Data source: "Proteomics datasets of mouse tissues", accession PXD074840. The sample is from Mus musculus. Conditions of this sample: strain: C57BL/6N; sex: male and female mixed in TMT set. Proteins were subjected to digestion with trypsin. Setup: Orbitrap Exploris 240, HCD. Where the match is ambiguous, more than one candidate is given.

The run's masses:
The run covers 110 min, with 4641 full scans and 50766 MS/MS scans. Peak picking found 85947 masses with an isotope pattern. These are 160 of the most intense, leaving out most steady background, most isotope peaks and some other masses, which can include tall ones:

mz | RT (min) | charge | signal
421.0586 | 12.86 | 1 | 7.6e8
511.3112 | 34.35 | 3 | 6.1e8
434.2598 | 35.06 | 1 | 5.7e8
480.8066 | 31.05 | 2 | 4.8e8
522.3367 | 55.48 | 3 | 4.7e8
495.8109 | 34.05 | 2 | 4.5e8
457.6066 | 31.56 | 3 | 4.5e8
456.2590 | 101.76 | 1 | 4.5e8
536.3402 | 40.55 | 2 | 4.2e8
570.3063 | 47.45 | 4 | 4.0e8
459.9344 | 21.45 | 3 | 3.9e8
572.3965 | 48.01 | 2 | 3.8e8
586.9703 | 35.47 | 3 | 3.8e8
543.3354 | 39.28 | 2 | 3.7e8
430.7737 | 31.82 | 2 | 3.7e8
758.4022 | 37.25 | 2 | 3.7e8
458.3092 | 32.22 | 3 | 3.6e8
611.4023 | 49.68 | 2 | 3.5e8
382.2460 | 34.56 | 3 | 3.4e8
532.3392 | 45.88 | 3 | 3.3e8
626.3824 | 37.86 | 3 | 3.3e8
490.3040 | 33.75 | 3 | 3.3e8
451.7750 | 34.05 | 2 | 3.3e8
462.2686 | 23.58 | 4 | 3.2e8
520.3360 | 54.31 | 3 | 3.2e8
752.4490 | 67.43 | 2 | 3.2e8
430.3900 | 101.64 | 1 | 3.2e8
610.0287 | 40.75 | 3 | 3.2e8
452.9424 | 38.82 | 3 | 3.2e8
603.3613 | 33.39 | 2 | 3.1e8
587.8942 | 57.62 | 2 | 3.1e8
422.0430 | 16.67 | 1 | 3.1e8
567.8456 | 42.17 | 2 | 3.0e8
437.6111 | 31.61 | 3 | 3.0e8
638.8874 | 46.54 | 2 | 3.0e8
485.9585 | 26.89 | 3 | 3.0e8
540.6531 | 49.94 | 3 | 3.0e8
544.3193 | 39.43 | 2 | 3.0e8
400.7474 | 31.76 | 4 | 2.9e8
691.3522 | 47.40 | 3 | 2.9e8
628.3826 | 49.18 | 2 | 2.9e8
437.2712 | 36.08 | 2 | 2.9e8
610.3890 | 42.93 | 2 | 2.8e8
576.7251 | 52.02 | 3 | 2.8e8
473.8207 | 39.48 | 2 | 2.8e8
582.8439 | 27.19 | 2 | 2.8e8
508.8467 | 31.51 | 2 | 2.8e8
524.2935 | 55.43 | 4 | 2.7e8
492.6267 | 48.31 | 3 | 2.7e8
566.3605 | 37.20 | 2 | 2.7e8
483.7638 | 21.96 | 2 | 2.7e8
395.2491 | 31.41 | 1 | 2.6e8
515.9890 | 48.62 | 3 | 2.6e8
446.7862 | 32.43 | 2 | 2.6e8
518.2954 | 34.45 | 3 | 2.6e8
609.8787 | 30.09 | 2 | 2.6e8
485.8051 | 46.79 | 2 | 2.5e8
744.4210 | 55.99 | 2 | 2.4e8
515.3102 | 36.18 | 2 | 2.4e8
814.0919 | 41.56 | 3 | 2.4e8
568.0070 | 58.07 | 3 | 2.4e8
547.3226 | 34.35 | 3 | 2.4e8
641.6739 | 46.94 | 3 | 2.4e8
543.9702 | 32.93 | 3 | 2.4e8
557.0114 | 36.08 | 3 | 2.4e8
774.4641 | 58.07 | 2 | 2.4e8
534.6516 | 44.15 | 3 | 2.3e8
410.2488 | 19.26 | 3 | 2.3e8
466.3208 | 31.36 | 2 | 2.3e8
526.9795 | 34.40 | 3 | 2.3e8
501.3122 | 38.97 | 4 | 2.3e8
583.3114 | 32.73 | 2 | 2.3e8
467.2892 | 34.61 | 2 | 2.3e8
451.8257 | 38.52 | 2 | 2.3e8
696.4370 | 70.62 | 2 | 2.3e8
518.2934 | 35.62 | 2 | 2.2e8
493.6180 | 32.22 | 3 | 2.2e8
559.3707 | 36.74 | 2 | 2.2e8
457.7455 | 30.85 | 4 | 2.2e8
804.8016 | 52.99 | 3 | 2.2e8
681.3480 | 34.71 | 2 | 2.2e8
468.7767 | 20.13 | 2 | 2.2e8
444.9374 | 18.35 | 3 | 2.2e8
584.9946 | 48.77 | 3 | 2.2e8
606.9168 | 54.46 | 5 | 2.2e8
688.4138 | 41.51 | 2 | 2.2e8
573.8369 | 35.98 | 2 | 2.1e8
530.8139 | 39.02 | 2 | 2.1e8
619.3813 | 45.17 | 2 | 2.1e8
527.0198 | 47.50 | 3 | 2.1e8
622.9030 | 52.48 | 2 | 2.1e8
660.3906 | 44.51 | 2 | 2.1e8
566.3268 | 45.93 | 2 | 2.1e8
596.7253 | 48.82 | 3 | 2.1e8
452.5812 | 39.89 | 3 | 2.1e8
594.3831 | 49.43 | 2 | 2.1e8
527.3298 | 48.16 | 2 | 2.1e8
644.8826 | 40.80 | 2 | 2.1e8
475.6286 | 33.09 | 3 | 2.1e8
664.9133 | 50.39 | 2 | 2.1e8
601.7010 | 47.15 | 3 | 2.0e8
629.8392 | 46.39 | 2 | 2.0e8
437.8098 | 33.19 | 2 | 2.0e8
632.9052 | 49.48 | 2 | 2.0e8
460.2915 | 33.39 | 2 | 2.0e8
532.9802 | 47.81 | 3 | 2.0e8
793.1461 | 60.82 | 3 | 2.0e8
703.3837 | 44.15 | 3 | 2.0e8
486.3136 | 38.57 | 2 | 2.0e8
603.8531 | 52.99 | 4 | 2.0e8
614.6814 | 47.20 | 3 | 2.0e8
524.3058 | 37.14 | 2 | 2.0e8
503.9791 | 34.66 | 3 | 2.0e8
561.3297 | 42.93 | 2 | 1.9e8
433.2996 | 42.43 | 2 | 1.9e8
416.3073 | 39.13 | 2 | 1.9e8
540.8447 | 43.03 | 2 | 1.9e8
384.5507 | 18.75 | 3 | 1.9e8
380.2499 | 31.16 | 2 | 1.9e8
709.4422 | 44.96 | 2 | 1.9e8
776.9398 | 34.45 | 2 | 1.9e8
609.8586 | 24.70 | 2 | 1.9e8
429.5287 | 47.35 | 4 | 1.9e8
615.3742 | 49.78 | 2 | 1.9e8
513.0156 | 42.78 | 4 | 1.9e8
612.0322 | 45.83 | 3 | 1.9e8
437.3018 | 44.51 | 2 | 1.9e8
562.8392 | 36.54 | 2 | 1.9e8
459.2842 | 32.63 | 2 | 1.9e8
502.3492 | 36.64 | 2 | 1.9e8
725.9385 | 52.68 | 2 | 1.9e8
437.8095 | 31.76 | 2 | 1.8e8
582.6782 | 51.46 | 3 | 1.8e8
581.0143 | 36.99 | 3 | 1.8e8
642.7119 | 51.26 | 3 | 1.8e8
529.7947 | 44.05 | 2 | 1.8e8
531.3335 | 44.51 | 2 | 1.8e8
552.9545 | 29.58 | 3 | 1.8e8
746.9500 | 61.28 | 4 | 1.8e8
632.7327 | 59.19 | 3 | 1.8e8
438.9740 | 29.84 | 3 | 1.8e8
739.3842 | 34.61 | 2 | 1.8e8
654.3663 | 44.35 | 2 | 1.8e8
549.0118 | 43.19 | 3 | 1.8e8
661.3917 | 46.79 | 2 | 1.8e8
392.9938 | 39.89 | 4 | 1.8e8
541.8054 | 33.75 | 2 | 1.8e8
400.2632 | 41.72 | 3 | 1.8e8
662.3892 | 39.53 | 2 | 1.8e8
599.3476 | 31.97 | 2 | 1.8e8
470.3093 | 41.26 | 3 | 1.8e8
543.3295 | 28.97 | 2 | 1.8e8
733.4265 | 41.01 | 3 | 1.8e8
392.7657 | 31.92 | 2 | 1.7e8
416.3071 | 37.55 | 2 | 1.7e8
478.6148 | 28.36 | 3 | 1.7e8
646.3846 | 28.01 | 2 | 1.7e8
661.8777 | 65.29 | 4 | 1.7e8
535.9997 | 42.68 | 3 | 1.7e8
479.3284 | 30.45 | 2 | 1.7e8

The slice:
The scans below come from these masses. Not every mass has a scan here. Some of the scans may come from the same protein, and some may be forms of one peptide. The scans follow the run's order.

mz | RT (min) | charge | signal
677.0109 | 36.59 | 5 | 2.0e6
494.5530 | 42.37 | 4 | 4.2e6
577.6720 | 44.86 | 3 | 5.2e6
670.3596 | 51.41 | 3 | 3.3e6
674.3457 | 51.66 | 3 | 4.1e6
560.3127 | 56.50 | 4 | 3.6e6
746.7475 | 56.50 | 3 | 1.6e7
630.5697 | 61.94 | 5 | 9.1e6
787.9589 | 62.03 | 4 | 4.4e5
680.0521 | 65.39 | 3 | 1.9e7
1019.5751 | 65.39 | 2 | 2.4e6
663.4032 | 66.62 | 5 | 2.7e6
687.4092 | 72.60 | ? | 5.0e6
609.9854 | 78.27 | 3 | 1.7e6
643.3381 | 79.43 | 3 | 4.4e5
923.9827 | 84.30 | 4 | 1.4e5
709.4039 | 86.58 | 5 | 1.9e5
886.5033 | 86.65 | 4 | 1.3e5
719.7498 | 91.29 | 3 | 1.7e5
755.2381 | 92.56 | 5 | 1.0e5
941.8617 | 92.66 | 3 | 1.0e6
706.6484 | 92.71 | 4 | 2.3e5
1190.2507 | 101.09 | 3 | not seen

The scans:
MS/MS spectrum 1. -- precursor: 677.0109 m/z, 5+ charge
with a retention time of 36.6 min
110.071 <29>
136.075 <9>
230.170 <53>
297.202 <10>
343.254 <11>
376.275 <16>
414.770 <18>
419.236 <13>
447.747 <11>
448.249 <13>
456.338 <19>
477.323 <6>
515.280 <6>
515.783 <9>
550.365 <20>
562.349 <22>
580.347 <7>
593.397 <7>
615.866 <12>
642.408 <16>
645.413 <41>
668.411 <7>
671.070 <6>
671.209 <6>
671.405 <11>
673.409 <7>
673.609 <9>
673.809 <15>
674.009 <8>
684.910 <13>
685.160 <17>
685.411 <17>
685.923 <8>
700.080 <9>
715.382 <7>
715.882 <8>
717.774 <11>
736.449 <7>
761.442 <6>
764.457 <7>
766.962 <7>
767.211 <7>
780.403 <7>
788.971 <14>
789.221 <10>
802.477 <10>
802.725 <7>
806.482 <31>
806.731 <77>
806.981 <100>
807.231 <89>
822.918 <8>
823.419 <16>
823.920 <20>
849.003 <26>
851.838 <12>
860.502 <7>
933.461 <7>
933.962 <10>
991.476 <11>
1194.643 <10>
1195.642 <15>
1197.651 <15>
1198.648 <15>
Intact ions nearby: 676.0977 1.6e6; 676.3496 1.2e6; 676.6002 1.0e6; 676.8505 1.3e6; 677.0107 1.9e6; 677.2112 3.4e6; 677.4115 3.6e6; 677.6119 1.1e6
Annotated peaks: 376.28 -> y1 +K[TMT6plex]; 477.32 -> y2 +T; 645.41 -> y4 +PA; 550.37 -> y6 2+ +PK[TMT6plex]; 642.41 -> y8 2+ +PS; 685.92 -> y9 2+ +S; 736.45 -> y10 2+ +T; 849.00 -> y12 2+ +PQ; 717.77 -> y14 3+ +PK[TMT6plex]; 851.84 -> y18 3+; 414.77 -> b4 2+; 580.35 -> b7 2+ +PFS; 615.87 -> b8 2+ +A; 562.35 -> b10 3+ +PK[TMT6plex]; 671.07 -> b13 3+ +PQT; 700.08 -> b14 3+ +S; 761.44 -> b16 3+ +PS; 673.41 -> precursor-H2O 5+; 673.61 -> precursor-NH3 5+; 230.17 -> intact tag; 671.41 -> b13 3+ iso1; 673.81 -> precursor-NH3 5+ iso1; 674.01 -> precursor-NH3 5+ iso2
Candidates, best first: {"[TMT6plex]-SGPK[TMT6plex]PFSAPK[TMT6plex]PQTSPSPK[TMT6plex]PATK[TMT6plex]": "99%"}

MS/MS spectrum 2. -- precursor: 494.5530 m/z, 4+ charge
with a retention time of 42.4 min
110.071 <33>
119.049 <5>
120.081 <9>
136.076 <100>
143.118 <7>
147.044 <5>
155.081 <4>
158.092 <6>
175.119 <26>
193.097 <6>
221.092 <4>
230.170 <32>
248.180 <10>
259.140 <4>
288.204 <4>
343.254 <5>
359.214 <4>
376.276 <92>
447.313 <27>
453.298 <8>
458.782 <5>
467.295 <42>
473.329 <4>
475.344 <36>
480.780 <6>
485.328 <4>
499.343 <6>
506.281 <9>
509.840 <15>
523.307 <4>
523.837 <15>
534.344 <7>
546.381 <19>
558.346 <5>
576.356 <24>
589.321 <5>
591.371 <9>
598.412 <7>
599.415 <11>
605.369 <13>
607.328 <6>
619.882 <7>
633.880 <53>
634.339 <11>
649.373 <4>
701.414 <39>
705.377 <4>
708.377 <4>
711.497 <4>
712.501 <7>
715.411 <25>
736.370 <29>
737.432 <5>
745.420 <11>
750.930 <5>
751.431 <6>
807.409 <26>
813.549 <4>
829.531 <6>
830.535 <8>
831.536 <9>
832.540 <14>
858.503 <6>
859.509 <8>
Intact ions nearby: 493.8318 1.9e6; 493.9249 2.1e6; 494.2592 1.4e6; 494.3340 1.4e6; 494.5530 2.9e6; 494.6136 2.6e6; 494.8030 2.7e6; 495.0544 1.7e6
Annotated peaks: 376.28 -> y1 +K[TMT6plex]; 475.34 -> y2 +V; 546.38 -> y3 +A; 467.30 -> b6 2+; 523.84 -> b7 2+ +I; 605.37 -> b8 2+ +Y; 633.88 -> b9 2+ +G; 715.41 -> b10 2+ +Y; 750.93 -> b11 2+ +A; 458.78 -> b6-NH3 2+; 193.10 -> int(YG-CO); 221.09 -> int(YG); 110.07 -> imm H; 136.08 -> imm Y; 230.17 -> intact tag; 751.43 -> b11 2+ iso1
Candidates, best first: {"[TMT6plex]-TLVRPHIYGYAVK[TMT6plex]": "98%"}

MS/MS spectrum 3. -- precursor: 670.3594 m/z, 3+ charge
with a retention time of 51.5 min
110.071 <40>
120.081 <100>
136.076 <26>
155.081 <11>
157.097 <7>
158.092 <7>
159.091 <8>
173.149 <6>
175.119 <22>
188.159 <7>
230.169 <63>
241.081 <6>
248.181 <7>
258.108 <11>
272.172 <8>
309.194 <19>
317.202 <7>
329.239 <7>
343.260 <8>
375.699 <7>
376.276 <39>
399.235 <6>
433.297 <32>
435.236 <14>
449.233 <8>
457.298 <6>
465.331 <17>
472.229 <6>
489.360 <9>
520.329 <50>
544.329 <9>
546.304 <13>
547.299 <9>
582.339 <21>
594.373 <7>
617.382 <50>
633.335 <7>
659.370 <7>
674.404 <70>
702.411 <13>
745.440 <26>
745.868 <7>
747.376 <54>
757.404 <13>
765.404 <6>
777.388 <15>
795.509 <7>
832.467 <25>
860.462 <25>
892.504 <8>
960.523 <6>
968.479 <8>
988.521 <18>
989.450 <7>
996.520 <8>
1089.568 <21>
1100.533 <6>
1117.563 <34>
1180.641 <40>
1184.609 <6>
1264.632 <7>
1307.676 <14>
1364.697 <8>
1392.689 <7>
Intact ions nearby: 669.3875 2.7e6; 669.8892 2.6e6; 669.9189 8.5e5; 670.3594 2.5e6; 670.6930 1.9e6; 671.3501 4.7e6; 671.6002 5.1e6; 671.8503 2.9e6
Annotated peaks: 376.28 -> y1 +K[TMT6plex]; 433.30 -> y2 +G; 520.33 -> y3 +S; 617.38 -> y4 +P; 309.19 -> y4 2+; 674.40 -> y5 +G; 745.44 -> y6 +A; 892.50 -> y7 +F; 399.24 -> b3 +REL; 546.30 -> b4 +F; 633.34 -> b5 +S; 747.38 -> b6 +N; 860.46 -> b7 +L; 988.52 -> b8 +Q; 1117.56 -> b9 +E; 1264.63 -> b10 +F; 1392.69 -> b12 +AG; 1100.53 -> b9-NH3; 832.47 -> a7; 960.52 -> a8; 1089.57 -> a9; 1364.70 -> a12; 155.08 -> int(GP); 258.11 -> int(QE); 120.08 -> imm F; 230.17 -> intact tag
Candidates, best first: {"RELFSNLQEFAGPSGK[TMT6plex]": "99%"}

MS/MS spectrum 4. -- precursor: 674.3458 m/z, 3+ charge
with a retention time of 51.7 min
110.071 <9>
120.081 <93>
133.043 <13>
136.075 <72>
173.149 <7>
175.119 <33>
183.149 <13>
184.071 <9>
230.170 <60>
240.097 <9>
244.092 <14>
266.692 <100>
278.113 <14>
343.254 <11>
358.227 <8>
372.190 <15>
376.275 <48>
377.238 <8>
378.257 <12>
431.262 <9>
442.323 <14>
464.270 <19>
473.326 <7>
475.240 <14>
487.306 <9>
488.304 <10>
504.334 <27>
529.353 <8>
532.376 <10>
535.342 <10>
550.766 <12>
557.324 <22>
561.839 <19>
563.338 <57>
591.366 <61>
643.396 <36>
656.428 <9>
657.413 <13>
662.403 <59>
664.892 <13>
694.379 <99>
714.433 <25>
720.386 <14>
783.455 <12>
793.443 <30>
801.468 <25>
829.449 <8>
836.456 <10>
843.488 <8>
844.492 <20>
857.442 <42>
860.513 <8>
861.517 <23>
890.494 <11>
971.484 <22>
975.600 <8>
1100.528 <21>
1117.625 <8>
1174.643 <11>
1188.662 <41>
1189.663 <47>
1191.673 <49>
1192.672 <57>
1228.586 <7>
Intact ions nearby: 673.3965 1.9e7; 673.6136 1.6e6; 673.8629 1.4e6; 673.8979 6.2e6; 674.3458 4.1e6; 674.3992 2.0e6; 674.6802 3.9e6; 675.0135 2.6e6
Annotated peaks: 376.28 -> y1 +K[TMT6plex]; 504.33 -> y2 +Q; 591.37 -> y3 +S; 662.40 -> y4 +A; 793.44 -> y5 +M; 377.24 -> b1 +[TMT6plex]-F; 464.27 -> b2 +S; 563.34 -> b3 +V; 694.38 -> b4 +M; 857.44 -> b5 +Y; 971.48 -> b6 +N; 1100.53 -> b7 +E; 1228.59 -> b8 +Q; 487.31 -> y2-NH3; 535.34 -> a3; 829.45 -> a5; 244.09 -> int(NE); 278.11 -> int(YN); 120.08 -> imm F; 136.08 -> imm Y; 230.17 -> intact tag
Candidates, best first: {"[TMT6plex]-FSVMYNEQMASQK[TMT6plex]": "99%"}

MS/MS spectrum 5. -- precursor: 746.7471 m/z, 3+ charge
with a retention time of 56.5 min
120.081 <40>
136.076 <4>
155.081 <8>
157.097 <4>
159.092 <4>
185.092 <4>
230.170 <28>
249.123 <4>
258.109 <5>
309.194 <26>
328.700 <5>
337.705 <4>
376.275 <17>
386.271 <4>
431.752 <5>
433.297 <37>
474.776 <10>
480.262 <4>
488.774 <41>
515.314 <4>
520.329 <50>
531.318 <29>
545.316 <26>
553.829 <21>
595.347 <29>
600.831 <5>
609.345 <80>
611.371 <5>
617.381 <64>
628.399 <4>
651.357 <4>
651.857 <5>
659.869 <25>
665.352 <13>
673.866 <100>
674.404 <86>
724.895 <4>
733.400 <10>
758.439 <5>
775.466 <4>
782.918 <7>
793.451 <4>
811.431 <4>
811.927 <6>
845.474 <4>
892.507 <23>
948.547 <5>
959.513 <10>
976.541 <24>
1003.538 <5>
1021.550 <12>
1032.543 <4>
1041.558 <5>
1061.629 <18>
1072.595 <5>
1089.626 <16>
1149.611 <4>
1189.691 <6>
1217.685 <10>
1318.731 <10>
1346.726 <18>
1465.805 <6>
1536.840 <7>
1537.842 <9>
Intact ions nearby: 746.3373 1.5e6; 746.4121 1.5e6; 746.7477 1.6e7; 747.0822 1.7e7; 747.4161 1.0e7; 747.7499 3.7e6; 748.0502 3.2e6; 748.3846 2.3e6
Relative to scan 3, this peptide measures about 229.16 Da heavier. Shared peaks include that scan's y1, y2, y3, y4, y4 2+, y5 and y7. Shifted by that mass: that scan's b3 to 628.40, b4 to 775.47, b6 to 976.54, b7 to 1089.63, b8 to 1217.69.
Annotated peaks: 376.28 -> y1 +K[TMT6plex]; 433.30 -> y2 +G; 520.33 -> y3 +S; 617.38 -> y4 +P; 309.19 -> y4 2+; 674.40 -> y5 +G; 337.71 -> y5 2+; 892.51 -> y7 +FA; 1021.55 -> y8 +E; 1149.61 -> y9 +Q; 386.27 -> b1 +[TMT6plex]-R; 515.31 -> b2 +E; 628.40 -> b3 +L; 775.47 -> b4 +F; 431.75 -> b5 2+ +S; 976.54 -> b6 +N; 488.77 -> b6 2+; 1089.63 -> b7 +L; 545.32 -> b7 2+; 1217.69 -> b8 +Q; 609.35 -> b8 2+; 1346.73 -> b9 +E; 673.87 -> b9 2+; 782.92 -> b11 2+ +FA; 811.43 -> b12 2+ +G; 328.70 -> y5-H2O 2+; 1003.54 -> y8-H2O; 611.37 -> b3-NH3; 758.44 -> b4-NH3; 845.47 -> b5-NH3; 959.51 -> b6-NH3; 480.26 -> b6-NH3 2+; 1072.60 -> b7-NH3; 600.83 -> b8-NH3 2+; 665.35 -> b9-NH3 2+; 948.55 -> a6; 1061.63 -> a7; 1189.69 -> a8; 1318.73 -> a9; 155.08 -> int(GP); 157.10 -> int(PS-CO); 185.09 -> int(PS); 258.11 -> int(QE); 120.08 -> imm F; 230.17 -> intact tag; 811.93 -> b12 2+ iso1
Candidates, best first: {"[TMT6plex]-RELFSNLQEFAGPSGK[TMT6plex]": "99%"}

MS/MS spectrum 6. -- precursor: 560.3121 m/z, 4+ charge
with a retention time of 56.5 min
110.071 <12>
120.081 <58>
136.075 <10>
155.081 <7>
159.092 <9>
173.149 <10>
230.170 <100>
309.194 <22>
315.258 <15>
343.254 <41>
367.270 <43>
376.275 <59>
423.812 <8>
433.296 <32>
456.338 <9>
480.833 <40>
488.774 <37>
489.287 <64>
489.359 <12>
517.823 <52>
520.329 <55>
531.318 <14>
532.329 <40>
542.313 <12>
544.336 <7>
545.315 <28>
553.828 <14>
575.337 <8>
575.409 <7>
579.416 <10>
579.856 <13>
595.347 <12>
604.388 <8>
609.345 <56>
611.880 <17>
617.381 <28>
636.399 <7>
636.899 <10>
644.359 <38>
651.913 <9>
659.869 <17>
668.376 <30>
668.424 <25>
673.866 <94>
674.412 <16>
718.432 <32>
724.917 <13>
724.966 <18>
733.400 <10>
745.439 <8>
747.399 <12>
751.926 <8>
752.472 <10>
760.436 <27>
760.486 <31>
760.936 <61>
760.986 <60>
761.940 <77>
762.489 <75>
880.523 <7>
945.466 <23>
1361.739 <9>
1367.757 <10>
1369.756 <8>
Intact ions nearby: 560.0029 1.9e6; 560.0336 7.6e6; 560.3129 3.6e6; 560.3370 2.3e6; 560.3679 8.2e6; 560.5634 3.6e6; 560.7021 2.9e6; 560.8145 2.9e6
The same neutral mass as scan 5, at another charge and at about the same time. Shared peaks include that scan's b7 2+, b8 2+, b9 2+, y1, y2, y3, y4 and y4 2+.
Annotated peaks: 376.28 -> y1 +K[TMT6plex]; 433.30 -> y2 +G; 520.33 -> y3 +S; 617.38 -> y4 +P; 309.19 -> y4 2+; 745.44 -> y6 +AG; 488.77 -> b6 2+; 545.32 -> b7 2+ +L; 609.35 -> b8 2+ +Q; 673.87 -> b9 2+ +E; 747.40 -> b10 2+ +F; 120.08 -> imm F; 230.17 -> intact tag
Candidates, best first: {"[TMT6plex]-RELFSNLQEFAGPSGK[TMT6plex]": "99%"}

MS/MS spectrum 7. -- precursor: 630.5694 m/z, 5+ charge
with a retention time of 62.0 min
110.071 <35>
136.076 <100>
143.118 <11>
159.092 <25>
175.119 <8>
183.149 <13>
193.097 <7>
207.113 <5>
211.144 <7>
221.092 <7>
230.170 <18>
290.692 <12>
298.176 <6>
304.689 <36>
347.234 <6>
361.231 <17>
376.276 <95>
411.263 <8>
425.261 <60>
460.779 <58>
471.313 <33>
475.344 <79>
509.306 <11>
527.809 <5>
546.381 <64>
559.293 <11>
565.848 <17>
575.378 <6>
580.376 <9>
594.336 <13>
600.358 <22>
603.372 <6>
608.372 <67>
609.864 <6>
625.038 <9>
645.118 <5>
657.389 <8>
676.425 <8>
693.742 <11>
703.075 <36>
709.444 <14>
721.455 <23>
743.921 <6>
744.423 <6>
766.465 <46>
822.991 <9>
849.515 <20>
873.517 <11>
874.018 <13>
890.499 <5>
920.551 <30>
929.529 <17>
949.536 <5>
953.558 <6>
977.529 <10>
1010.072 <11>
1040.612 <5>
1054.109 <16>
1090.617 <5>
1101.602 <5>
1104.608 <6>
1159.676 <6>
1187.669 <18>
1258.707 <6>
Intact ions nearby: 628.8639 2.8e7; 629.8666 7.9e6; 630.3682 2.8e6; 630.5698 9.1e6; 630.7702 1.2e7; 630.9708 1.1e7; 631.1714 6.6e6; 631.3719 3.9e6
Relative to scan 2, the neutral mass is about 1173.63 Da heavier. Recurring here: scan 2's y1, y2 and y3. Moved by the same mass, divided by the ion's charge: that scan's b6 2+ to 1054.11 (b16 2+ here).
Annotated peaks: 376.28 -> y1 +K[TMT6plex]; 475.34 -> y2 +V; 546.38 -> y3 +A; 709.44 -> y4 +Y; 766.47 -> y5 +G; 929.53 -> y6 +Y; 822.99 -> y12 2+; 873.52 -> y13 2+ +T; 1010.07 -> y15 2+ +SW; 471.31 -> b2 +[TMT6plex]-LQ; 608.37 -> b3 +H; 304.69 -> b3 2+; 721.46 -> b4 +I; 361.23 -> b4 2+; 849.52 -> b5 +Q; 425.26 -> b5 2+; 920.55 -> b6 +A; 460.78 -> b6 2+; 509.31 -> b7 2+ +P; 565.85 -> b8 2+ +L; 625.04 -> b14 3+; 657.39 -> b15 3+ +P; 1054.11 -> b16 2+ +H; 703.08 -> b16 3+; 600.36 -> b9-H2O 2+; 743.92 -> b11-H2O 2+; 580.38 -> a3; 183.15 -> int(PL-CO); 193.10 -> int(YG-CO); 211.14 -> int(PL); 221.09 -> int(YG); 298.18 -> int(PLS); 110.07 -> imm H; 136.08 -> imm Y; 159.09 -> imm W; 230.17 -> intact tag; 744.42 -> b11-H2O 2+ iso1; 874.02 -> y13 2+ iso1
Candidates, best first: {"[TMT6plex]-LQHIQAPLSWTLVRPHIYGYAVK[TMT6plex]": "99%"}

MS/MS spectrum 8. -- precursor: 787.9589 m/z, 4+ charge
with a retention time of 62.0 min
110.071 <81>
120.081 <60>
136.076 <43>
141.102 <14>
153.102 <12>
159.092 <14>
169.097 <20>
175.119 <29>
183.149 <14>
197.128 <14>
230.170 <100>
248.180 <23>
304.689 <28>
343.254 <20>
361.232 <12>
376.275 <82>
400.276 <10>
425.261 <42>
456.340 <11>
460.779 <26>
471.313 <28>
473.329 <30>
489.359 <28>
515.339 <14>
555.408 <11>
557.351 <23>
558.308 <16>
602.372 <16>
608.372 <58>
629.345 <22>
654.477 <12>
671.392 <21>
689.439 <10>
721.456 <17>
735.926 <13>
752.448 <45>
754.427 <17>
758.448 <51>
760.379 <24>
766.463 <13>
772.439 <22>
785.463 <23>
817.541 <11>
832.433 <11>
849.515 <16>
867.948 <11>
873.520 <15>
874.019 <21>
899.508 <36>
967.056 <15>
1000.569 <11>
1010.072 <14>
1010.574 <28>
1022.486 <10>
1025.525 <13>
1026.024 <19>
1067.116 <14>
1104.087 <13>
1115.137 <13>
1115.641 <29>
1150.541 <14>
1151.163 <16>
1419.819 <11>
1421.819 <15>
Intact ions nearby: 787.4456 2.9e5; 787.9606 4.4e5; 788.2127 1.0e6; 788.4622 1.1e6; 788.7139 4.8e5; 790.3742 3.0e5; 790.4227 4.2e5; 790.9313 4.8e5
Same neutral mass as scan 7, at another charge and at about the same time. Shared peaks include scan 7's b4 2+, b5, b5 2+, b6 2+, y1, y5, y13 2+ and y15 2+.
Annotated peaks: 376.28 -> y1 +K[TMT6plex]; 766.46 -> y5; 873.52 -> y13 2+; 1010.07 -> y15 2+ +SW; 1115.14 -> y17 2+ +PL; 343.25 -> b1 +[TMT6plex]-L; 471.31 -> b2 +Q; 608.37 -> b3 +H; 304.69 -> b3 2+; 721.46 -> b4 +I; 361.23 -> b4 2+; 849.52 -> b5 +Q; 425.26 -> b5 2+; 460.78 -> b6 2+ +A; 1000.57 -> b7-NH3; 110.07 -> imm H; 136.08 -> imm Y; 159.09 -> imm W; 230.17 -> intact tag; 874.02 -> y13 2+ iso1; 1010.57 -> y15 2+ iso1; 1115.64 -> y17 2+ iso1
Candidates, best first: {"[TMT6plex]-LQHIQAPLSWTLVRPHIYGYAVK[TMT6plex]": "90%"}

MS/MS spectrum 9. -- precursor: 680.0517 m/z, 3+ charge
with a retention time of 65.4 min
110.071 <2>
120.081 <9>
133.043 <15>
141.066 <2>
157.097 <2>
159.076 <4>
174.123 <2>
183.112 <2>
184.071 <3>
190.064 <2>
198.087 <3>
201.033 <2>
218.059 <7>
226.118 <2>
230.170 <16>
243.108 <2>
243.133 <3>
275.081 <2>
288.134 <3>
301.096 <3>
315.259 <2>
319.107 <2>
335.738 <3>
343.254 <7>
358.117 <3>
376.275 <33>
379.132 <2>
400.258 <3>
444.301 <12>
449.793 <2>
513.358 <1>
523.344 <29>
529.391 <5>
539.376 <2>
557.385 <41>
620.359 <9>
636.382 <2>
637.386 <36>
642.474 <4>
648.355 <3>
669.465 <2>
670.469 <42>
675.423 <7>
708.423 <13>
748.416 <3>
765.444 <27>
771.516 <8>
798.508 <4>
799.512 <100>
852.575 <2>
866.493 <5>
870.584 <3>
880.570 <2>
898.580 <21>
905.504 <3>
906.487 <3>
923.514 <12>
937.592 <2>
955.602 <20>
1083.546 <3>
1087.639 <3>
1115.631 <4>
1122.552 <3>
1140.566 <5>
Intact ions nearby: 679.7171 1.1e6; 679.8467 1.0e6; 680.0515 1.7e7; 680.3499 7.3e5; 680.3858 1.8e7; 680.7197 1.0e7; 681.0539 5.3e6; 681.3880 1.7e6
Annotated peaks: 376.28 -> y1 +K[TMT6plex]; 523.34 -> y2 +F; 637.39 -> y3 +N; 708.42 -> y4 +A; 765.44 -> y5 +G; 866.49 -> y6 +T; 923.51 -> y7 +G; 1083.55 -> y8 +C[Carbamidomethyl]; 1140.57 -> y9 +G; 343.25 -> b1 +[TMT6plex]-L; 444.30 -> b2 +T; 557.39 -> b3 +L; 670.47 -> b4 +L; 799.51 -> b5 +E; 898.58 -> b6 +V; 955.60 -> b7 +G; 1115.63 -> b8 +C[Carbamidomethyl]; 620.36 -> y3-NH3; 748.42 -> y5-NH3; 905.50 -> y7-H2O; 906.49 -> y7-NH3; 1122.55 -> y9-H2O; 539.38 -> b3-H2O; 880.57 -> b6-H2O; 937.59 -> b7-H2O; 315.26 -> a1; 529.39 -> a3; 642.47 -> a4; 771.52 -> a5; 870.58 -> a6; 1087.64 -> a8; 141.07 -> int(GT-H2O); 157.10 -> int(VG); 159.08 -> int(GT); 190.06 -> int(GC[Carbamidomethyl]-CO); 218.06 -> int(GC[Carbamidomethyl]); 243.11 -> int(GAN); 243.13 -> int(LE); 275.08 -> int(GC[Carbamidomethyl]G); 301.10 -> int(C[Carbamidomethyl]GT-H2O); 319.11 -> int(C[Carbamidomethyl]GT); 120.08 -> imm F; 133.04 -> imm C(cam); 230.17 -> intact tag
Candidates, best first: {"[TMT6plex]-LTLLEVGC[Carbamidomethyl]GTGANFK[TMT6plex]": "99%"}

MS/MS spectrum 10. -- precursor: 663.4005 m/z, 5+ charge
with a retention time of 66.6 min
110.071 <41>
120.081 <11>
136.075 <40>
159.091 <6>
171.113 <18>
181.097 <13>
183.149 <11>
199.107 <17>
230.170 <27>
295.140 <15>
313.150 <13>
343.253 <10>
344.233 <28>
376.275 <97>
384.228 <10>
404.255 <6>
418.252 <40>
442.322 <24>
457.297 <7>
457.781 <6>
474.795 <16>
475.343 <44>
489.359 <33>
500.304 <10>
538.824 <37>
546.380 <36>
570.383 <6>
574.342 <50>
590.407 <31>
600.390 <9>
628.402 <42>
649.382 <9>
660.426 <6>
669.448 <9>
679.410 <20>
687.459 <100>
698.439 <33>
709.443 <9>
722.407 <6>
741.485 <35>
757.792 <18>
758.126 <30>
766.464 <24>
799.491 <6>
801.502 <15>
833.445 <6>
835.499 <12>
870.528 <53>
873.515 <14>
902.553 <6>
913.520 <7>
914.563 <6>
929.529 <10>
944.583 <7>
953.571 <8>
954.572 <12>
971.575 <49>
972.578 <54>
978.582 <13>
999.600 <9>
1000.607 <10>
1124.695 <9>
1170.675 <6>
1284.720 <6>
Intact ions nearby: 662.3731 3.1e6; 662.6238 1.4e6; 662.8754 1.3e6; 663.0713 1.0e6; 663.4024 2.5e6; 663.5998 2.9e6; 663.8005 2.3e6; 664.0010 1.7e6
Relative to scan 2, the neutral mass is about 1337.78 Da heavier. The peaks in common include that scan's y1, y2 and y3.
Annotated peaks: 376.28 -> y1 +K[TMT6plex]; 475.34 -> y2 +V; 546.38 -> y3 +A; 709.44 -> y4 +Y; 766.46 -> y5 +G; 929.53 -> y6 +Y; 873.52 -> y13 2+; 978.58 -> y15 2+ +PL; 343.25 -> b1 +[TMT6plex]-L; 457.30 -> b2 +N; 570.38 -> b3 +L; 698.44 -> b4 +Q; 835.50 -> b5 +H; 418.25 -> b5 2+; 474.80 -> b6 2+ +I; 538.82 -> b7 2+ +Q; 574.34 -> b8 2+ +A; 679.41 -> b10 2+ +PL; 757.79 -> b18 3+; 171.11 -> int(AV); 110.07 -> imm H; 136.08 -> imm Y; 230.17 -> intact tag; 758.13 -> b18 3+ iso1
Candidates, best first: {"[TMT6plex]-LNLQHIQAPLPLTLVRPHIYGYAVK[TMT6plex]": "99%"}

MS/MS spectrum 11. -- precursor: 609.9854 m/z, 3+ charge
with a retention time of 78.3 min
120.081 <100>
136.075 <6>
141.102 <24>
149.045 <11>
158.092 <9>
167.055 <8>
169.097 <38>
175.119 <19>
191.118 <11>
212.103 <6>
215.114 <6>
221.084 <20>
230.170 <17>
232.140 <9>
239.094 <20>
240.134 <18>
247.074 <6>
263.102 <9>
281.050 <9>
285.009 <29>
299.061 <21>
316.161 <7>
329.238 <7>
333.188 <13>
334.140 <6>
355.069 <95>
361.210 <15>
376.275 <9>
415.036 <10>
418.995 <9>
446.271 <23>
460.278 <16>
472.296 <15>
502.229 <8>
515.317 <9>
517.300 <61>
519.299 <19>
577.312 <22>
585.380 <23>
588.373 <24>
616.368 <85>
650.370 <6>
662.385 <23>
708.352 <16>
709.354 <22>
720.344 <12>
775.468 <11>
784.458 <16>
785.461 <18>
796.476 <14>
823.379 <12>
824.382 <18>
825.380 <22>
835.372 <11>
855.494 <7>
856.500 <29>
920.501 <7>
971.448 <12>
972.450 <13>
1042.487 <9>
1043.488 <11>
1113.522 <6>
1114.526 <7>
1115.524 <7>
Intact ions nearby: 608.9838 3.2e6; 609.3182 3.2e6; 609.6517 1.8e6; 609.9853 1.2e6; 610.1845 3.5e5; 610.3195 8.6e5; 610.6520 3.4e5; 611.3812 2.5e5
Annotated peaks: 175.12 -> y1 +R; 720.34 -> y6; 835.37 -> y7 +D; 329.24 -> b1 +[TMT6plex]-V; 515.32 -> b2 +W; 662.39 -> b3 +F; 775.47 -> b4 +L; 158.09 -> y1-NH3; 120.08 -> imm F; 230.17 -> intact tag
Candidates, best first: {"[TMT6plex]-VWFLAFDGC[Carbamidomethyl]NLTR": "99%"}
Likely interfering peptide: [TMT6plex]-MVGVPAAFDMMLTGR/3 at m/z 608.98, with 232.14 -> y2; 333.19 -> y3; 446.27 -> y4; 460.28 -> b2; 517.30 -> b3; 577.31 -> y5; 616.37 -> b4; 708.35 -> y6; 784.46 -> b6; 823.38 -> y7; 855.49 -> b7

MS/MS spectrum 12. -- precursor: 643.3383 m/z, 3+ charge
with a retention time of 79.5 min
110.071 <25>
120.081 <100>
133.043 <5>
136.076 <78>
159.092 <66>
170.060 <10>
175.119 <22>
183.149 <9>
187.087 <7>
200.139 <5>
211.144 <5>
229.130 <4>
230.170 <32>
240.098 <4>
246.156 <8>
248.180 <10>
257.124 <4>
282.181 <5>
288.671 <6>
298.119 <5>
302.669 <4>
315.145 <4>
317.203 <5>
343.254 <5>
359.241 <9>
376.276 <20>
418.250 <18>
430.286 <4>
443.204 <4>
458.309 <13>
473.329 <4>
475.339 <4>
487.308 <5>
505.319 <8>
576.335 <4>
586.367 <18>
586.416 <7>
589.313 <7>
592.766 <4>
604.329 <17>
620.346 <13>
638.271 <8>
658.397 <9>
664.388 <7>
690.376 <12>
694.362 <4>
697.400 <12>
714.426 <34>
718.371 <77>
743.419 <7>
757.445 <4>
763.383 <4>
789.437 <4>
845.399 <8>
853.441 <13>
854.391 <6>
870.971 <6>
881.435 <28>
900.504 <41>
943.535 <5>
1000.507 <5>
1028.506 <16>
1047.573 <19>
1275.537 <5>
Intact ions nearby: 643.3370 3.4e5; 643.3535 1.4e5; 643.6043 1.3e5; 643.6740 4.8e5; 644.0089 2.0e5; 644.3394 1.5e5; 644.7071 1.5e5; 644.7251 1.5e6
Annotated peaks: 175.12 -> y1 +R; 246.16 -> y2 +A; 359.24 -> y3 +L; 458.31 -> y4 +V; 586.37 -> y5 +Q; 714.43 -> y6 +Q; 900.50 -> y7 +W; 1047.57 -> y8 +F; 317.20 -> b1 +[TMT6plex]-S; 418.25 -> b2 +T; 604.33 -> b3 +W; 718.37 -> b4 +N; 881.44 -> b5 +Y; 1028.51 -> b6 +F; 229.13 -> y2-NH3; 697.40 -> y6-NH3; 576.34 -> a3; 690.38 -> a4; 853.44 -> a5; 1000.51 -> a6; 257.12 -> int(QQ); 315.15 -> int(WQ); 443.20 -> int(WQQ); 120.08 -> imm F; 136.08 -> imm Y; 159.09 -> imm W; 230.17 -> intact tag
Candidates, best first: {"[TMT6plex]-STWNYFWQQVLAR": "99%"}

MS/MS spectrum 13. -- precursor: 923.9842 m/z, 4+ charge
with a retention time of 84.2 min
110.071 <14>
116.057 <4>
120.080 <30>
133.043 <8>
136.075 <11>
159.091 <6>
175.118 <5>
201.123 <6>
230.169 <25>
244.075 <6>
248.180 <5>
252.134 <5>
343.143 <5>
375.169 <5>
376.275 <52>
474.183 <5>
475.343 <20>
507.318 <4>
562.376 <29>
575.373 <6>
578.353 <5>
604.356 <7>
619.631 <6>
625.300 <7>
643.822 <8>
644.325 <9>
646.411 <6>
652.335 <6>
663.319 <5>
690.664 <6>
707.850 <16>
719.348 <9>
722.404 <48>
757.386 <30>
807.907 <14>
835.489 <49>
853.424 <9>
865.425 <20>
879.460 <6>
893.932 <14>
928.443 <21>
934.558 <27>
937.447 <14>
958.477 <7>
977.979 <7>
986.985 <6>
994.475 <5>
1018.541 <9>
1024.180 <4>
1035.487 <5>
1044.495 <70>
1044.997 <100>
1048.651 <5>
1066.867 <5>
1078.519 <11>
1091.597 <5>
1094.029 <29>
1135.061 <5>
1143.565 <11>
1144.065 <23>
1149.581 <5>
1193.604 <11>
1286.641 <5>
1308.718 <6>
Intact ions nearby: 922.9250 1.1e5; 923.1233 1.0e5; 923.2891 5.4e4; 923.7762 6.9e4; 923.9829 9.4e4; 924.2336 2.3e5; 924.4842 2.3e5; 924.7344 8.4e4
Annotated peaks: 376.28 -> y1 +K[TMT6plex]; 475.34 -> y2 +V; 562.38 -> y3 +S; 722.40 -> y4 +C[Carbamidomethyl]; 835.49 -> y5 +L; 934.56 -> y6 +V; 1308.72 -> y9 +C[Carbamidomethyl]TL; 575.37 -> b3 +[TMT6plex]-FVV; 646.41 -> b4 +A; 1018.54 -> b8; 1149.58 -> b9 +M; 1286.64 -> b10 +H; 643.82 -> b10 2+; 707.85 -> b11 2+ +Q; 757.39 -> b12 2+ +V; 807.91 -> b13 2+ +T; 865.43 -> b14 2+ +D; 893.93 -> b15 2+ +G; 937.45 -> b16 2+ +S; 986.99 -> b17 2+ +V; 1044.50 -> b18 2+ +D; 1094.03 -> b19 2+ +V; 1143.57 -> b20 2+ +V; 928.44 -> b16-H2O 2+; 977.98 -> b17-H2O 2+; 1035.49 -> b18-H2O 2+; 1135.06 -> b20-NH3 2+; 201.12 -> int(VT); 375.17 -> int(C[Carbamidomethyl]TL); 110.07 -> imm H; 120.08 -> imm F; 133.04 -> imm C(cam); 230.17 -> intact tag; 644.33 -> b10 2+ iso1; 1045.00 -> b18 2+ iso1; 1144.07 -> b20 2+ iso1
Candidates, best first: {"[TMT6plex]-FVVAAGEDMHQVTDGSVDVVVC[Carbamidomethyl]TLVLC[Carbamidomethyl]SVK[TMT6plex]": "99%"}

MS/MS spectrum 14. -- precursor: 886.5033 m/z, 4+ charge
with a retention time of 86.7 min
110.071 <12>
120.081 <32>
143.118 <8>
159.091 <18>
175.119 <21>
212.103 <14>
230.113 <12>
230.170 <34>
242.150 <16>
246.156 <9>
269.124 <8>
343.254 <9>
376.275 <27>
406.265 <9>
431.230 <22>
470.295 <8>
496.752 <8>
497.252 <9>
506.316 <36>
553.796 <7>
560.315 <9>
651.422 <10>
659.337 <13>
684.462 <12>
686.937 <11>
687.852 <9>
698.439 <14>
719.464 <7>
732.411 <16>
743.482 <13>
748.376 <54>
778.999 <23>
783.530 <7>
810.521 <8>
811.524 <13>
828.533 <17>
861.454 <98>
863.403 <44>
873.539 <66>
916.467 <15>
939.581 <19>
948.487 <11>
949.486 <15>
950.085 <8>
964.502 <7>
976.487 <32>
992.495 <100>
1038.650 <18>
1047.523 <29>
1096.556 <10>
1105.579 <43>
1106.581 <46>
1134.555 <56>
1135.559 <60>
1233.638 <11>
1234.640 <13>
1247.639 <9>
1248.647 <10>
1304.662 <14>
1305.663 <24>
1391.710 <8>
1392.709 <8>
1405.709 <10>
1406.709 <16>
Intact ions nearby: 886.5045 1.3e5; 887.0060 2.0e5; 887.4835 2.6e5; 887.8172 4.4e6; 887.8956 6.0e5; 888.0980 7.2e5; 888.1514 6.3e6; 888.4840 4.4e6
Annotated peaks: 376.28 -> y1 +K[TMT6plex]; 719.46 -> y4 +PFV; 873.54 -> y6 +PG; 651.42 -> y8 2+ +AK[TMT6plex]; 686.94 -> y9 2+ +A; 743.48 -> y10 2+ +L; 779.00 -> y11 2+ +A; 828.53 -> y12 2+ +V; 950.09 -> y14 2+ +GW; 916.47 -> b8; 242.15 -> int(ALG); 110.07 -> imm H; 120.08 -> imm F; 159.09 -> imm W; 230.17 -> intact tag
Candidates, best first: {"FFNHLSAVSESIQALGWVALAAK[TMT6plex]PGPFVK[TMT6plex]": "90%"}

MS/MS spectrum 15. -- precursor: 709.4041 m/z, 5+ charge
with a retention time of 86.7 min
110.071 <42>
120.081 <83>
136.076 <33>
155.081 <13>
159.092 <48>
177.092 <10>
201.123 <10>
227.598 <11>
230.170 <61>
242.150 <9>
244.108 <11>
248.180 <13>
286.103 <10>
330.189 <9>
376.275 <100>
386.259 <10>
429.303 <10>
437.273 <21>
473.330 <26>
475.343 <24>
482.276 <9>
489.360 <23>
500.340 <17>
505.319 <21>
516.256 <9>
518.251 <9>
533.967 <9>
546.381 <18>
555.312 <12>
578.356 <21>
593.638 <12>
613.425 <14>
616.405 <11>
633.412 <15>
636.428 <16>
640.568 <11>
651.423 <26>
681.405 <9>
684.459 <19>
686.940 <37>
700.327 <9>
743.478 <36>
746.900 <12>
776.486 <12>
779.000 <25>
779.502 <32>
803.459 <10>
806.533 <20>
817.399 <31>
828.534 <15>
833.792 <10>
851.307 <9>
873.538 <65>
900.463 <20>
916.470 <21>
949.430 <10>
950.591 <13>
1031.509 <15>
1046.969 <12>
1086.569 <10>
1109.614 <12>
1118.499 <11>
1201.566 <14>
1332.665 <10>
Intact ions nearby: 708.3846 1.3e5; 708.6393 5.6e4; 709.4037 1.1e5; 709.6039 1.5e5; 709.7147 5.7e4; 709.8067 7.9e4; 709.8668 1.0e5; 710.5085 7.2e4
The same neutral mass as scan 14, at another charge and at about the same time. Shared peaks include that scan's b8, y1, y6, y8 2+, y9 2+, y10 2+, y11 2+ and y12 2+.
Annotated peaks: 376.28 -> y1 +K[TMT6plex]; 475.34 -> y2 +V; 776.49 -> y5 +GPF; 873.54 -> y6 +P; 437.27 -> y6 2+; 651.42 -> y8 2+ +AK[TMT6plex]; 686.94 -> y9 2+ +A; 743.48 -> y10 2+ +L; 779.00 -> y11 2+ +A; 828.53 -> y12 2+ +V; 817.40 -> b7; 916.47 -> b8 +V; 1332.67 -> b12; 1201.57 -> b11-H2O; 155.08 -> int(PG); 201.12 -> int(LS); 242.15 -> int(IQ); 244.11 -> int(GW); 429.30 -> int(AK[TMT6plex]); 500.34 -> int(AAK[TMT6plex]); 613.43 -> int(LAAK[TMT6plex]); 110.07 -> imm H; 120.08 -> imm F; 159.09 -> imm W; 230.17 -> intact tag; 779.50 -> y11 2+ iso1
Candidates, best first: {"FFNHLSAVSESIQALGWVALAAK[TMT6plex]PGPFVK[TMT6plex]": "90%"}

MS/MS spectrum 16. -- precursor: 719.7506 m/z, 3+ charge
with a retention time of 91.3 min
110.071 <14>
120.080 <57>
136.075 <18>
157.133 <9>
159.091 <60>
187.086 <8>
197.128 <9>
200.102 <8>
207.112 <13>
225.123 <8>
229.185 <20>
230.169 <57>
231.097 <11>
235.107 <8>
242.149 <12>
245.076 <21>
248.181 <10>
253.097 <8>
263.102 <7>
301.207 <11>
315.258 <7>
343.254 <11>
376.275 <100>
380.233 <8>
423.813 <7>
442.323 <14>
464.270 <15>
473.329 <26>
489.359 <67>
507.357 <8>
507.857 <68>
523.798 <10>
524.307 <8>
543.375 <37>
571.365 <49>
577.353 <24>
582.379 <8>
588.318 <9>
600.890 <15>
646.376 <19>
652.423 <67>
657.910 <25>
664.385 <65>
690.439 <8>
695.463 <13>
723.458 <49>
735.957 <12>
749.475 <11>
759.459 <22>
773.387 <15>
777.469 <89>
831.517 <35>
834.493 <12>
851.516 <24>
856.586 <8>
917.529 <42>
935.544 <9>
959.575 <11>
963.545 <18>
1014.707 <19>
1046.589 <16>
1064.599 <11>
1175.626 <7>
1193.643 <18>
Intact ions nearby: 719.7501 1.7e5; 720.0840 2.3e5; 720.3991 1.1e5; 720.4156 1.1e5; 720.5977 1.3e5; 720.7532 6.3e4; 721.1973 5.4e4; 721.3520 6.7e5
Annotated peaks: 376.28 -> y1 +K[TMT6plex]; 489.36 -> y2 +I; 652.42 -> y3 +Y; 723.46 -> y4 +A; 851.52 -> y5 +Q; 301.21 -> b1 +[TMT6plex]-A; 464.27 -> b2 +Y; 577.35 -> b3 +L; 664.39 -> b4 +S; 777.47 -> b5 +I; 963.55 -> b6 +W; 1064.60 -> b7 +T; 1193.64 -> b8 +E; 834.49 -> y5-NH3; 646.38 -> b4-H2O; 759.46 -> b5-H2O; 1046.59 -> b7-H2O; 1175.63 -> b8-H2O; 749.48 -> a5; 200.10 -> int(QA); 207.11 -> int(AY-CO); 231.10 -> int(TE); 235.11 -> int(AY); 242.15 -> int(LQ); 136.08 -> imm Y; 159.09 -> imm W; 230.17 -> intact tag
Candidates, best first: {"[TMT6plex]-AYLSIWTELQAYIK[TMT6plex]": "99%"}
Likely interfering peptide: [TMT6plex]-IVEFLQSFDEITAMTGDGVNDAPALK[TMT6plex]K[TMT6plex]/5 at m/z 720.20, with 442.32 -> b2; 571.37 -> b3; 831.52 -> b5; 959.58 -> b6; 1014.71 -> y5

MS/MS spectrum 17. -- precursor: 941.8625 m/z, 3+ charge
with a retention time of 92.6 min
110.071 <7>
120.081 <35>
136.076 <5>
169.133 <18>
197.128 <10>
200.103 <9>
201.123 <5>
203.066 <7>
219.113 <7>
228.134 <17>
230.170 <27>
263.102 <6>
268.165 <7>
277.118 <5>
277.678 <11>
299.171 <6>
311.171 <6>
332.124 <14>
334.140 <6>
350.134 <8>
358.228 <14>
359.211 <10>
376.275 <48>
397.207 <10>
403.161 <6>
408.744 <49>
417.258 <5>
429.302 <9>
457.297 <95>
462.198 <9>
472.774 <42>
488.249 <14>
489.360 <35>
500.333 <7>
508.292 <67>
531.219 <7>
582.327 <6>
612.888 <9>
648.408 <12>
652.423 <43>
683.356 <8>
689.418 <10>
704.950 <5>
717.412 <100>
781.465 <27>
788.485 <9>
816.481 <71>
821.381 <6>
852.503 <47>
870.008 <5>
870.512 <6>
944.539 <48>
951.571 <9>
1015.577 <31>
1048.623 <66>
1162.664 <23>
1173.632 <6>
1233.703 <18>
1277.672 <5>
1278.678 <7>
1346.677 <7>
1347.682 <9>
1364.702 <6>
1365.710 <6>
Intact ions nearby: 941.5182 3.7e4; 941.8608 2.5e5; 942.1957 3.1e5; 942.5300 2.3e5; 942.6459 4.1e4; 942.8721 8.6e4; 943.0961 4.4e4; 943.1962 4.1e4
Annotated peaks: 376.28 -> y1 +K[TMT6plex]; 489.36 -> y2 +L; 652.42 -> y3 +Y; 781.47 -> y4 +E; 852.50 -> y5 +A; 951.57 -> y6 +V; 1048.62 -> y7 +P; 1233.70 -> y9 +AN; 358.23 -> b2 +[TMT6plex]-GA; 457.30 -> b3 +V; 717.41 -> b5 +PY; 816.48 -> b6 +V; 944.54 -> b7 +Q; 1015.58 -> b8 +A; 1277.67 -> b10 +FD; 1364.70 -> b11 +S; 1347.68 -> b11-NH3; 429.30 -> a3; 689.42 -> a5; 788.49 -> a6; 169.13 -> int(VP-CO); 197.13 -> int(VP); 200.10 -> int(QA); 201.12 -> int(SL); 203.07 -> int(DS); 219.11 -> int(AF); 228.13 -> int(VQ); 263.10 -> int(FD); 268.17 -> int(AVP); 299.17 -> int(VQA); 311.17 -> int(NPV); 332.12 -> int(FDS-H2O); 334.14 -> int(AFD); 350.13 -> int(FDS); 397.21 -> int(PVAE); 462.20 -> int(QAFD); 488.25 -> int(PYVQ); 120.08 -> imm F; 136.08 -> imm Y; 230.17 -> intact tag; 1278.68 -> b10 iso1; 1365.71 -> b11 iso1
Candidates, best first: {"[TMT6plex]-GAVPYVQAFDSLLANPVAEYLK[TMT6plex]": "99%"}

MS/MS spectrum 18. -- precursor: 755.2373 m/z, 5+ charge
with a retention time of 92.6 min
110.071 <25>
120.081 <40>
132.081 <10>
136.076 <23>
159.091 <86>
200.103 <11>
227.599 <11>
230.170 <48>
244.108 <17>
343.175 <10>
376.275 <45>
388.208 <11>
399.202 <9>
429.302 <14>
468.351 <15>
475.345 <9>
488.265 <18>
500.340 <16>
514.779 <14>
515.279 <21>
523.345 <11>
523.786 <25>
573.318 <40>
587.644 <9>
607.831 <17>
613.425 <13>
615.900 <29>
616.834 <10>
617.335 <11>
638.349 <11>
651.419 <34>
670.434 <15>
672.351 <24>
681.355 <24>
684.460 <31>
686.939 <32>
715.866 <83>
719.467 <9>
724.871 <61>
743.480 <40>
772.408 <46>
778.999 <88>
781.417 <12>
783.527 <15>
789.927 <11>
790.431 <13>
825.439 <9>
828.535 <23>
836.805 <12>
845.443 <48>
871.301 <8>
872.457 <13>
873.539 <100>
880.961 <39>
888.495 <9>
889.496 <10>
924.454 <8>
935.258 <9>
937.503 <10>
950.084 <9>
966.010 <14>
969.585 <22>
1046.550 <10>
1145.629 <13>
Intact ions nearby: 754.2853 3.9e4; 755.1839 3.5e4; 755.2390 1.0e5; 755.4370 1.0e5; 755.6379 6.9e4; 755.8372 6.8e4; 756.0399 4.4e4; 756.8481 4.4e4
Compared with scan 15, the neutral mass is about 229.17 Da heavier. Recurring here: that scan's y1, y2, y6, y8 2+, y9 2+, y10 2+, y11 2+ and y12 2+. Moved by the same mass: scan 15's b8 to 1145.63.
Annotated peaks: 376.28 -> y1 +K[TMT6plex]; 475.35 -> y2 +V; 719.47 -> y4 +PF; 873.54 -> y6 +PG; 615.90 -> y7 2+ +K[TMT6plex]; 651.42 -> y8 2+ +A; 686.94 -> y9 2+ +A; 743.48 -> y10 2+ +L; 779.00 -> y11 2+ +A; 828.54 -> y12 2+ +V; 950.08 -> y14 2+ +GW; 638.35 -> b3 +[TMT6plex]-FFN; 388.21 -> b4 2+ +H; 888.50 -> b5 +L; 488.27 -> b6 2+ +S; 523.79 -> b7 2+ +A; 1145.63 -> b8 +V; 573.32 -> b8 2+; 616.83 -> b9 2+ +S; 681.36 -> b10 2+ +E; 724.87 -> b11 2+ +S; 781.42 -> b12 2+ +I; 845.44 -> b13 2+ +Q; 880.96 -> b14 2+ +A; 937.50 -> b15 2+ +L; 966.01 -> b16 2+ +G; 514.78 -> b7-H2O 2+; 607.83 -> b9-H2O 2+; 672.35 -> b10-H2O 2+; 715.87 -> b11-H2O 2+; 772.41 -> b12-H2O 2+; 200.10 -> int(QA); 244.11 -> int(GW); 343.18 -> int(GWV); 399.20 -> int(PGPF); 429.30 -> int(AK[TMT6plex]); 500.34 -> int(AAK[TMT6plex]); 613.43 -> int(LAAK[TMT6plex]); 110.07 -> imm H; 120.08 -> imm F; 159.09 -> imm W; 230.17 -> intact tag; 617.34 -> b9 2+ iso1
Candidates, best first: {"[TMT6plex]-FFNHLSAVSESIQALGWVALAAK[TMT6plex]PGPFVK[TMT6plex]": "99%"}

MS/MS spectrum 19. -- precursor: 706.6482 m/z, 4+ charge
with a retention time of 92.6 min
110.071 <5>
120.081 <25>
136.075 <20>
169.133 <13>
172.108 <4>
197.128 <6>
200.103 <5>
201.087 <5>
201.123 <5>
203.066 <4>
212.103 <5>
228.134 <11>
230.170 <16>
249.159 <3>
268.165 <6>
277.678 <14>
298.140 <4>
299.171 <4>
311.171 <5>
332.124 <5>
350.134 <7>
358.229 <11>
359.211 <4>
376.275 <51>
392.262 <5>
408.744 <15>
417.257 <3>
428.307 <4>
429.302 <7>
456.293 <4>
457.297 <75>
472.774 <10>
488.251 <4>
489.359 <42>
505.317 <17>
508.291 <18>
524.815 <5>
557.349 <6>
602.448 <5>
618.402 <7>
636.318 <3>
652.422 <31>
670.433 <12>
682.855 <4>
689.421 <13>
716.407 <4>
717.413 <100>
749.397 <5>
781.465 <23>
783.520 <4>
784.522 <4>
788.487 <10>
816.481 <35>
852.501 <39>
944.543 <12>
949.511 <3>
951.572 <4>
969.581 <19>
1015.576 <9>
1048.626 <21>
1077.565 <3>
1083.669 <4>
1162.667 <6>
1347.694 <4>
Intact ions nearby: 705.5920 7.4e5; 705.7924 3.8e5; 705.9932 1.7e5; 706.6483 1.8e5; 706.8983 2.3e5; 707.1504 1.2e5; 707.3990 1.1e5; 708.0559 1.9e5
Same neutral mass as scan 17, in a different charge state and at about the same time. Shared peaks include that scan's b8, y1, y2, y3, y4, y5, y6 and y7.
Annotated peaks: 376.28 -> y1 +K[TMT6plex]; 489.36 -> y2 +L; 652.42 -> y3 +Y; 781.47 -> y4 +E; 852.50 -> y5 +A; 951.57 -> y6 +V; 1048.63 -> y7 +P; 524.82 -> y7 2+; 358.23 -> b2 +[TMT6plex]-GA; 457.30 -> b3 +V; 717.41 -> b5 +PY; 816.48 -> b6 +V; 944.54 -> b7 +Q; 1015.58 -> b8 +A; 429.30 -> a3; 689.42 -> a5; 788.49 -> a6; 169.13 -> int(VP-CO); 172.11 -> int(QA-CO); 197.13 -> int(VP); 200.10 -> int(QA); 201.09 -> int(AE); 201.12 -> int(SL); 203.07 -> int(DS); 212.10 -> int(NP); 228.13 -> int(VQ); 268.17 -> int(AVP); 299.17 -> int(VQA); 311.17 -> int(NPV); 332.12 -> int(FDS-H2O); 350.13 -> int(FDS); 488.25 -> int(PYVQ); 120.08 -> imm F; 136.08 -> imm Y; 230.17 -> intact tag
Candidates, best first: {"[TMT6plex]-GAVPYVQAFDSLLANPVAEYLK[TMT6plex]": "99%"}

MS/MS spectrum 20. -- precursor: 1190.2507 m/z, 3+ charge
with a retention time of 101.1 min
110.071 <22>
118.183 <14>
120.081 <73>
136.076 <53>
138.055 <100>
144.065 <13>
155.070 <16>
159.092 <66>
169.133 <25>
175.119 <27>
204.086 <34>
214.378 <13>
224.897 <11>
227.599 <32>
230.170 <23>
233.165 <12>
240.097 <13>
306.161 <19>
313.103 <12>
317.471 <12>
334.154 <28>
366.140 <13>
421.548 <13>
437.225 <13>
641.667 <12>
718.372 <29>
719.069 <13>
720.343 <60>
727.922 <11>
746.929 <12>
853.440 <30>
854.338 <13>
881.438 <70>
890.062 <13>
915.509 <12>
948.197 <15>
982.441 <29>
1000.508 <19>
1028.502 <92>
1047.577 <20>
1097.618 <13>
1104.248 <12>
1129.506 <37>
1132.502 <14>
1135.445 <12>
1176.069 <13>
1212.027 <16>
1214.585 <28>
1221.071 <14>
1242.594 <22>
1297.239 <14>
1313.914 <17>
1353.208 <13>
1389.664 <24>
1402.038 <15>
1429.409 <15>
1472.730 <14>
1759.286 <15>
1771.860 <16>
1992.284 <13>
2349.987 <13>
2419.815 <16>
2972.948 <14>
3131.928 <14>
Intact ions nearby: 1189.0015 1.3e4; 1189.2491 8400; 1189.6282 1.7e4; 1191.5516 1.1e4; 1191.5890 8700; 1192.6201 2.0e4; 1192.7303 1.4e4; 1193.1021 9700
Annotated peaks: 175.12 -> y1 +R; 720.34 -> y6; 982.44 -> y8 +FD; 1129.51 -> y9 +F; 1242.59 -> y10 +L; 1389.66 -> y11 +F; 1771.86 -> y14 +PVW; 718.37 -> b4; 881.44 -> b5 +Y; 1028.50 -> b6 +F; 1214.59 -> b7 +W; 853.44 -> a5; 1000.51 -> a6; 306.16 -> int(FW-CO); 334.15 -> int(FW); 120.08 -> imm F; 136.08 -> imm Y; 159.09 -> imm W; 230.17 -> intact tag
Candidates, best first: {"[TMT6plex]-STWNYFWQQVLDPVWFLFFDGC[Carbamidomethyl]NLTR": "90%"}

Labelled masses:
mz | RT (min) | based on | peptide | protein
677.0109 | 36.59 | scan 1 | [TMT6plex]-SGPK[TMT6plex]PFSAPK[TMT6plex]PQTSPSPK[TMT6plex]PATK[TMT6plex] | Cap1
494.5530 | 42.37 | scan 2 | [TMT6plex]-TLVRPHIYGYAVK[TMT6plex] | Tmt1a
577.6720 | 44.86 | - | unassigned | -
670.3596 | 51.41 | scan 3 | RELFSNLQEFAGPSGK[TMT6plex] | Tmt1a
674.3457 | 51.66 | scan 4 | [TMT6plex]-FSVMYNEQMASQK[TMT6plex] | Tmt1a
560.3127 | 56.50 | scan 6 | [TMT6plex]-RELFSNLQEFAGPSGK[TMT6plex] | Tmt1a
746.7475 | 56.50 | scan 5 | [TMT6plex]-RELFSNLQEFAGPSGK[TMT6plex] | Tmt1a
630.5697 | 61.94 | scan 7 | [TMT6plex]-LQHIQAPLSWTLVRPHIYGYAVK[TMT6plex] | Tmt1a
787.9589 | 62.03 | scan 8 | [TMT6plex]-LQHIQAPLSWTLVRPHIYGYAVK[TMT6plex] | Tmt1a
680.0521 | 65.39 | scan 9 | [TMT6plex]-LTLLEVGC[Carbamidomethyl]GTGANFK[TMT6plex] | Tmt1a
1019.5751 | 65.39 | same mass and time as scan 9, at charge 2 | [TMT6plex]-LTLLEVGC[Carbamidomethyl]GTGANFK[TMT6plex] | Tmt1a
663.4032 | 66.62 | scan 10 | [TMT6plex]-LNLQHIQAPLPLTLVRPHIYGYAVK[TMT6plex] | a variant or close relative of Tmt1a
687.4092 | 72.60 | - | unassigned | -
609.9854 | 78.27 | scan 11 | [TMT6plex]-VWFLAFDGC[Carbamidomethyl]NLTR | a variant or close relative of Tmt1a
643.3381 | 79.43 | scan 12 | [TMT6plex]-STWNYFWQQVLAR | a variant or close relative of Tmt1a
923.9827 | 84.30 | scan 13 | [TMT6plex]-FVVAAGEDMHQVTDGSVDVVVC[Carbamidomethyl]TLVLC[Carbamidomethyl]SVK[TMT6plex] | Tmt1a
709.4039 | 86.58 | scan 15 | FFNHLSAVSESIQALGWVALAAK[TMT6plex]PGPFVK[TMT6plex] | Cap1
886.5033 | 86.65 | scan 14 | FFNHLSAVSESIQALGWVALAAK[TMT6plex]PGPFVK[TMT6plex] | Cap1
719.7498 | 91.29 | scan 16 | [TMT6plex]-AYLSIWTELQAYIK[TMT6plex] | Cap1
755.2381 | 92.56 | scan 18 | [TMT6plex]-FFNHLSAVSESIQALGWVALAAK[TMT6plex]PGPFVK[TMT6plex] | Cap1
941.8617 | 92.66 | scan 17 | [TMT6plex]-GAVPYVQAFDSLLANPVAEYLK[TMT6plex] | Cap1
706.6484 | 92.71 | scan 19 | [TMT6plex]-GAVPYVQAFDSLLANPVAEYLK[TMT6plex] | Cap1
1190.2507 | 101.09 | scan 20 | [TMT6plex]-STWNYFWQQVLDPVWFLFFDGC[Carbamidomethyl]NLTR | Tmt1a

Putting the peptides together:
- Scans 1, 14, 15, 16, 17, 18 and 19: 4 peptides of Adenylyl cyclase-associated protein 1 (Cap1, P40124). These scans cover residues 38-59, 126-154, 184-197 and 294-315 of its 474 residues.
- Scans 2, 3, 4, 5, 6, 7, 8, 9, 10, 11, 12, 13 and 20: 10 peptides of Methyltransferase like 7A1 (Tmt1a, Q8C6B0) or of its close relatives.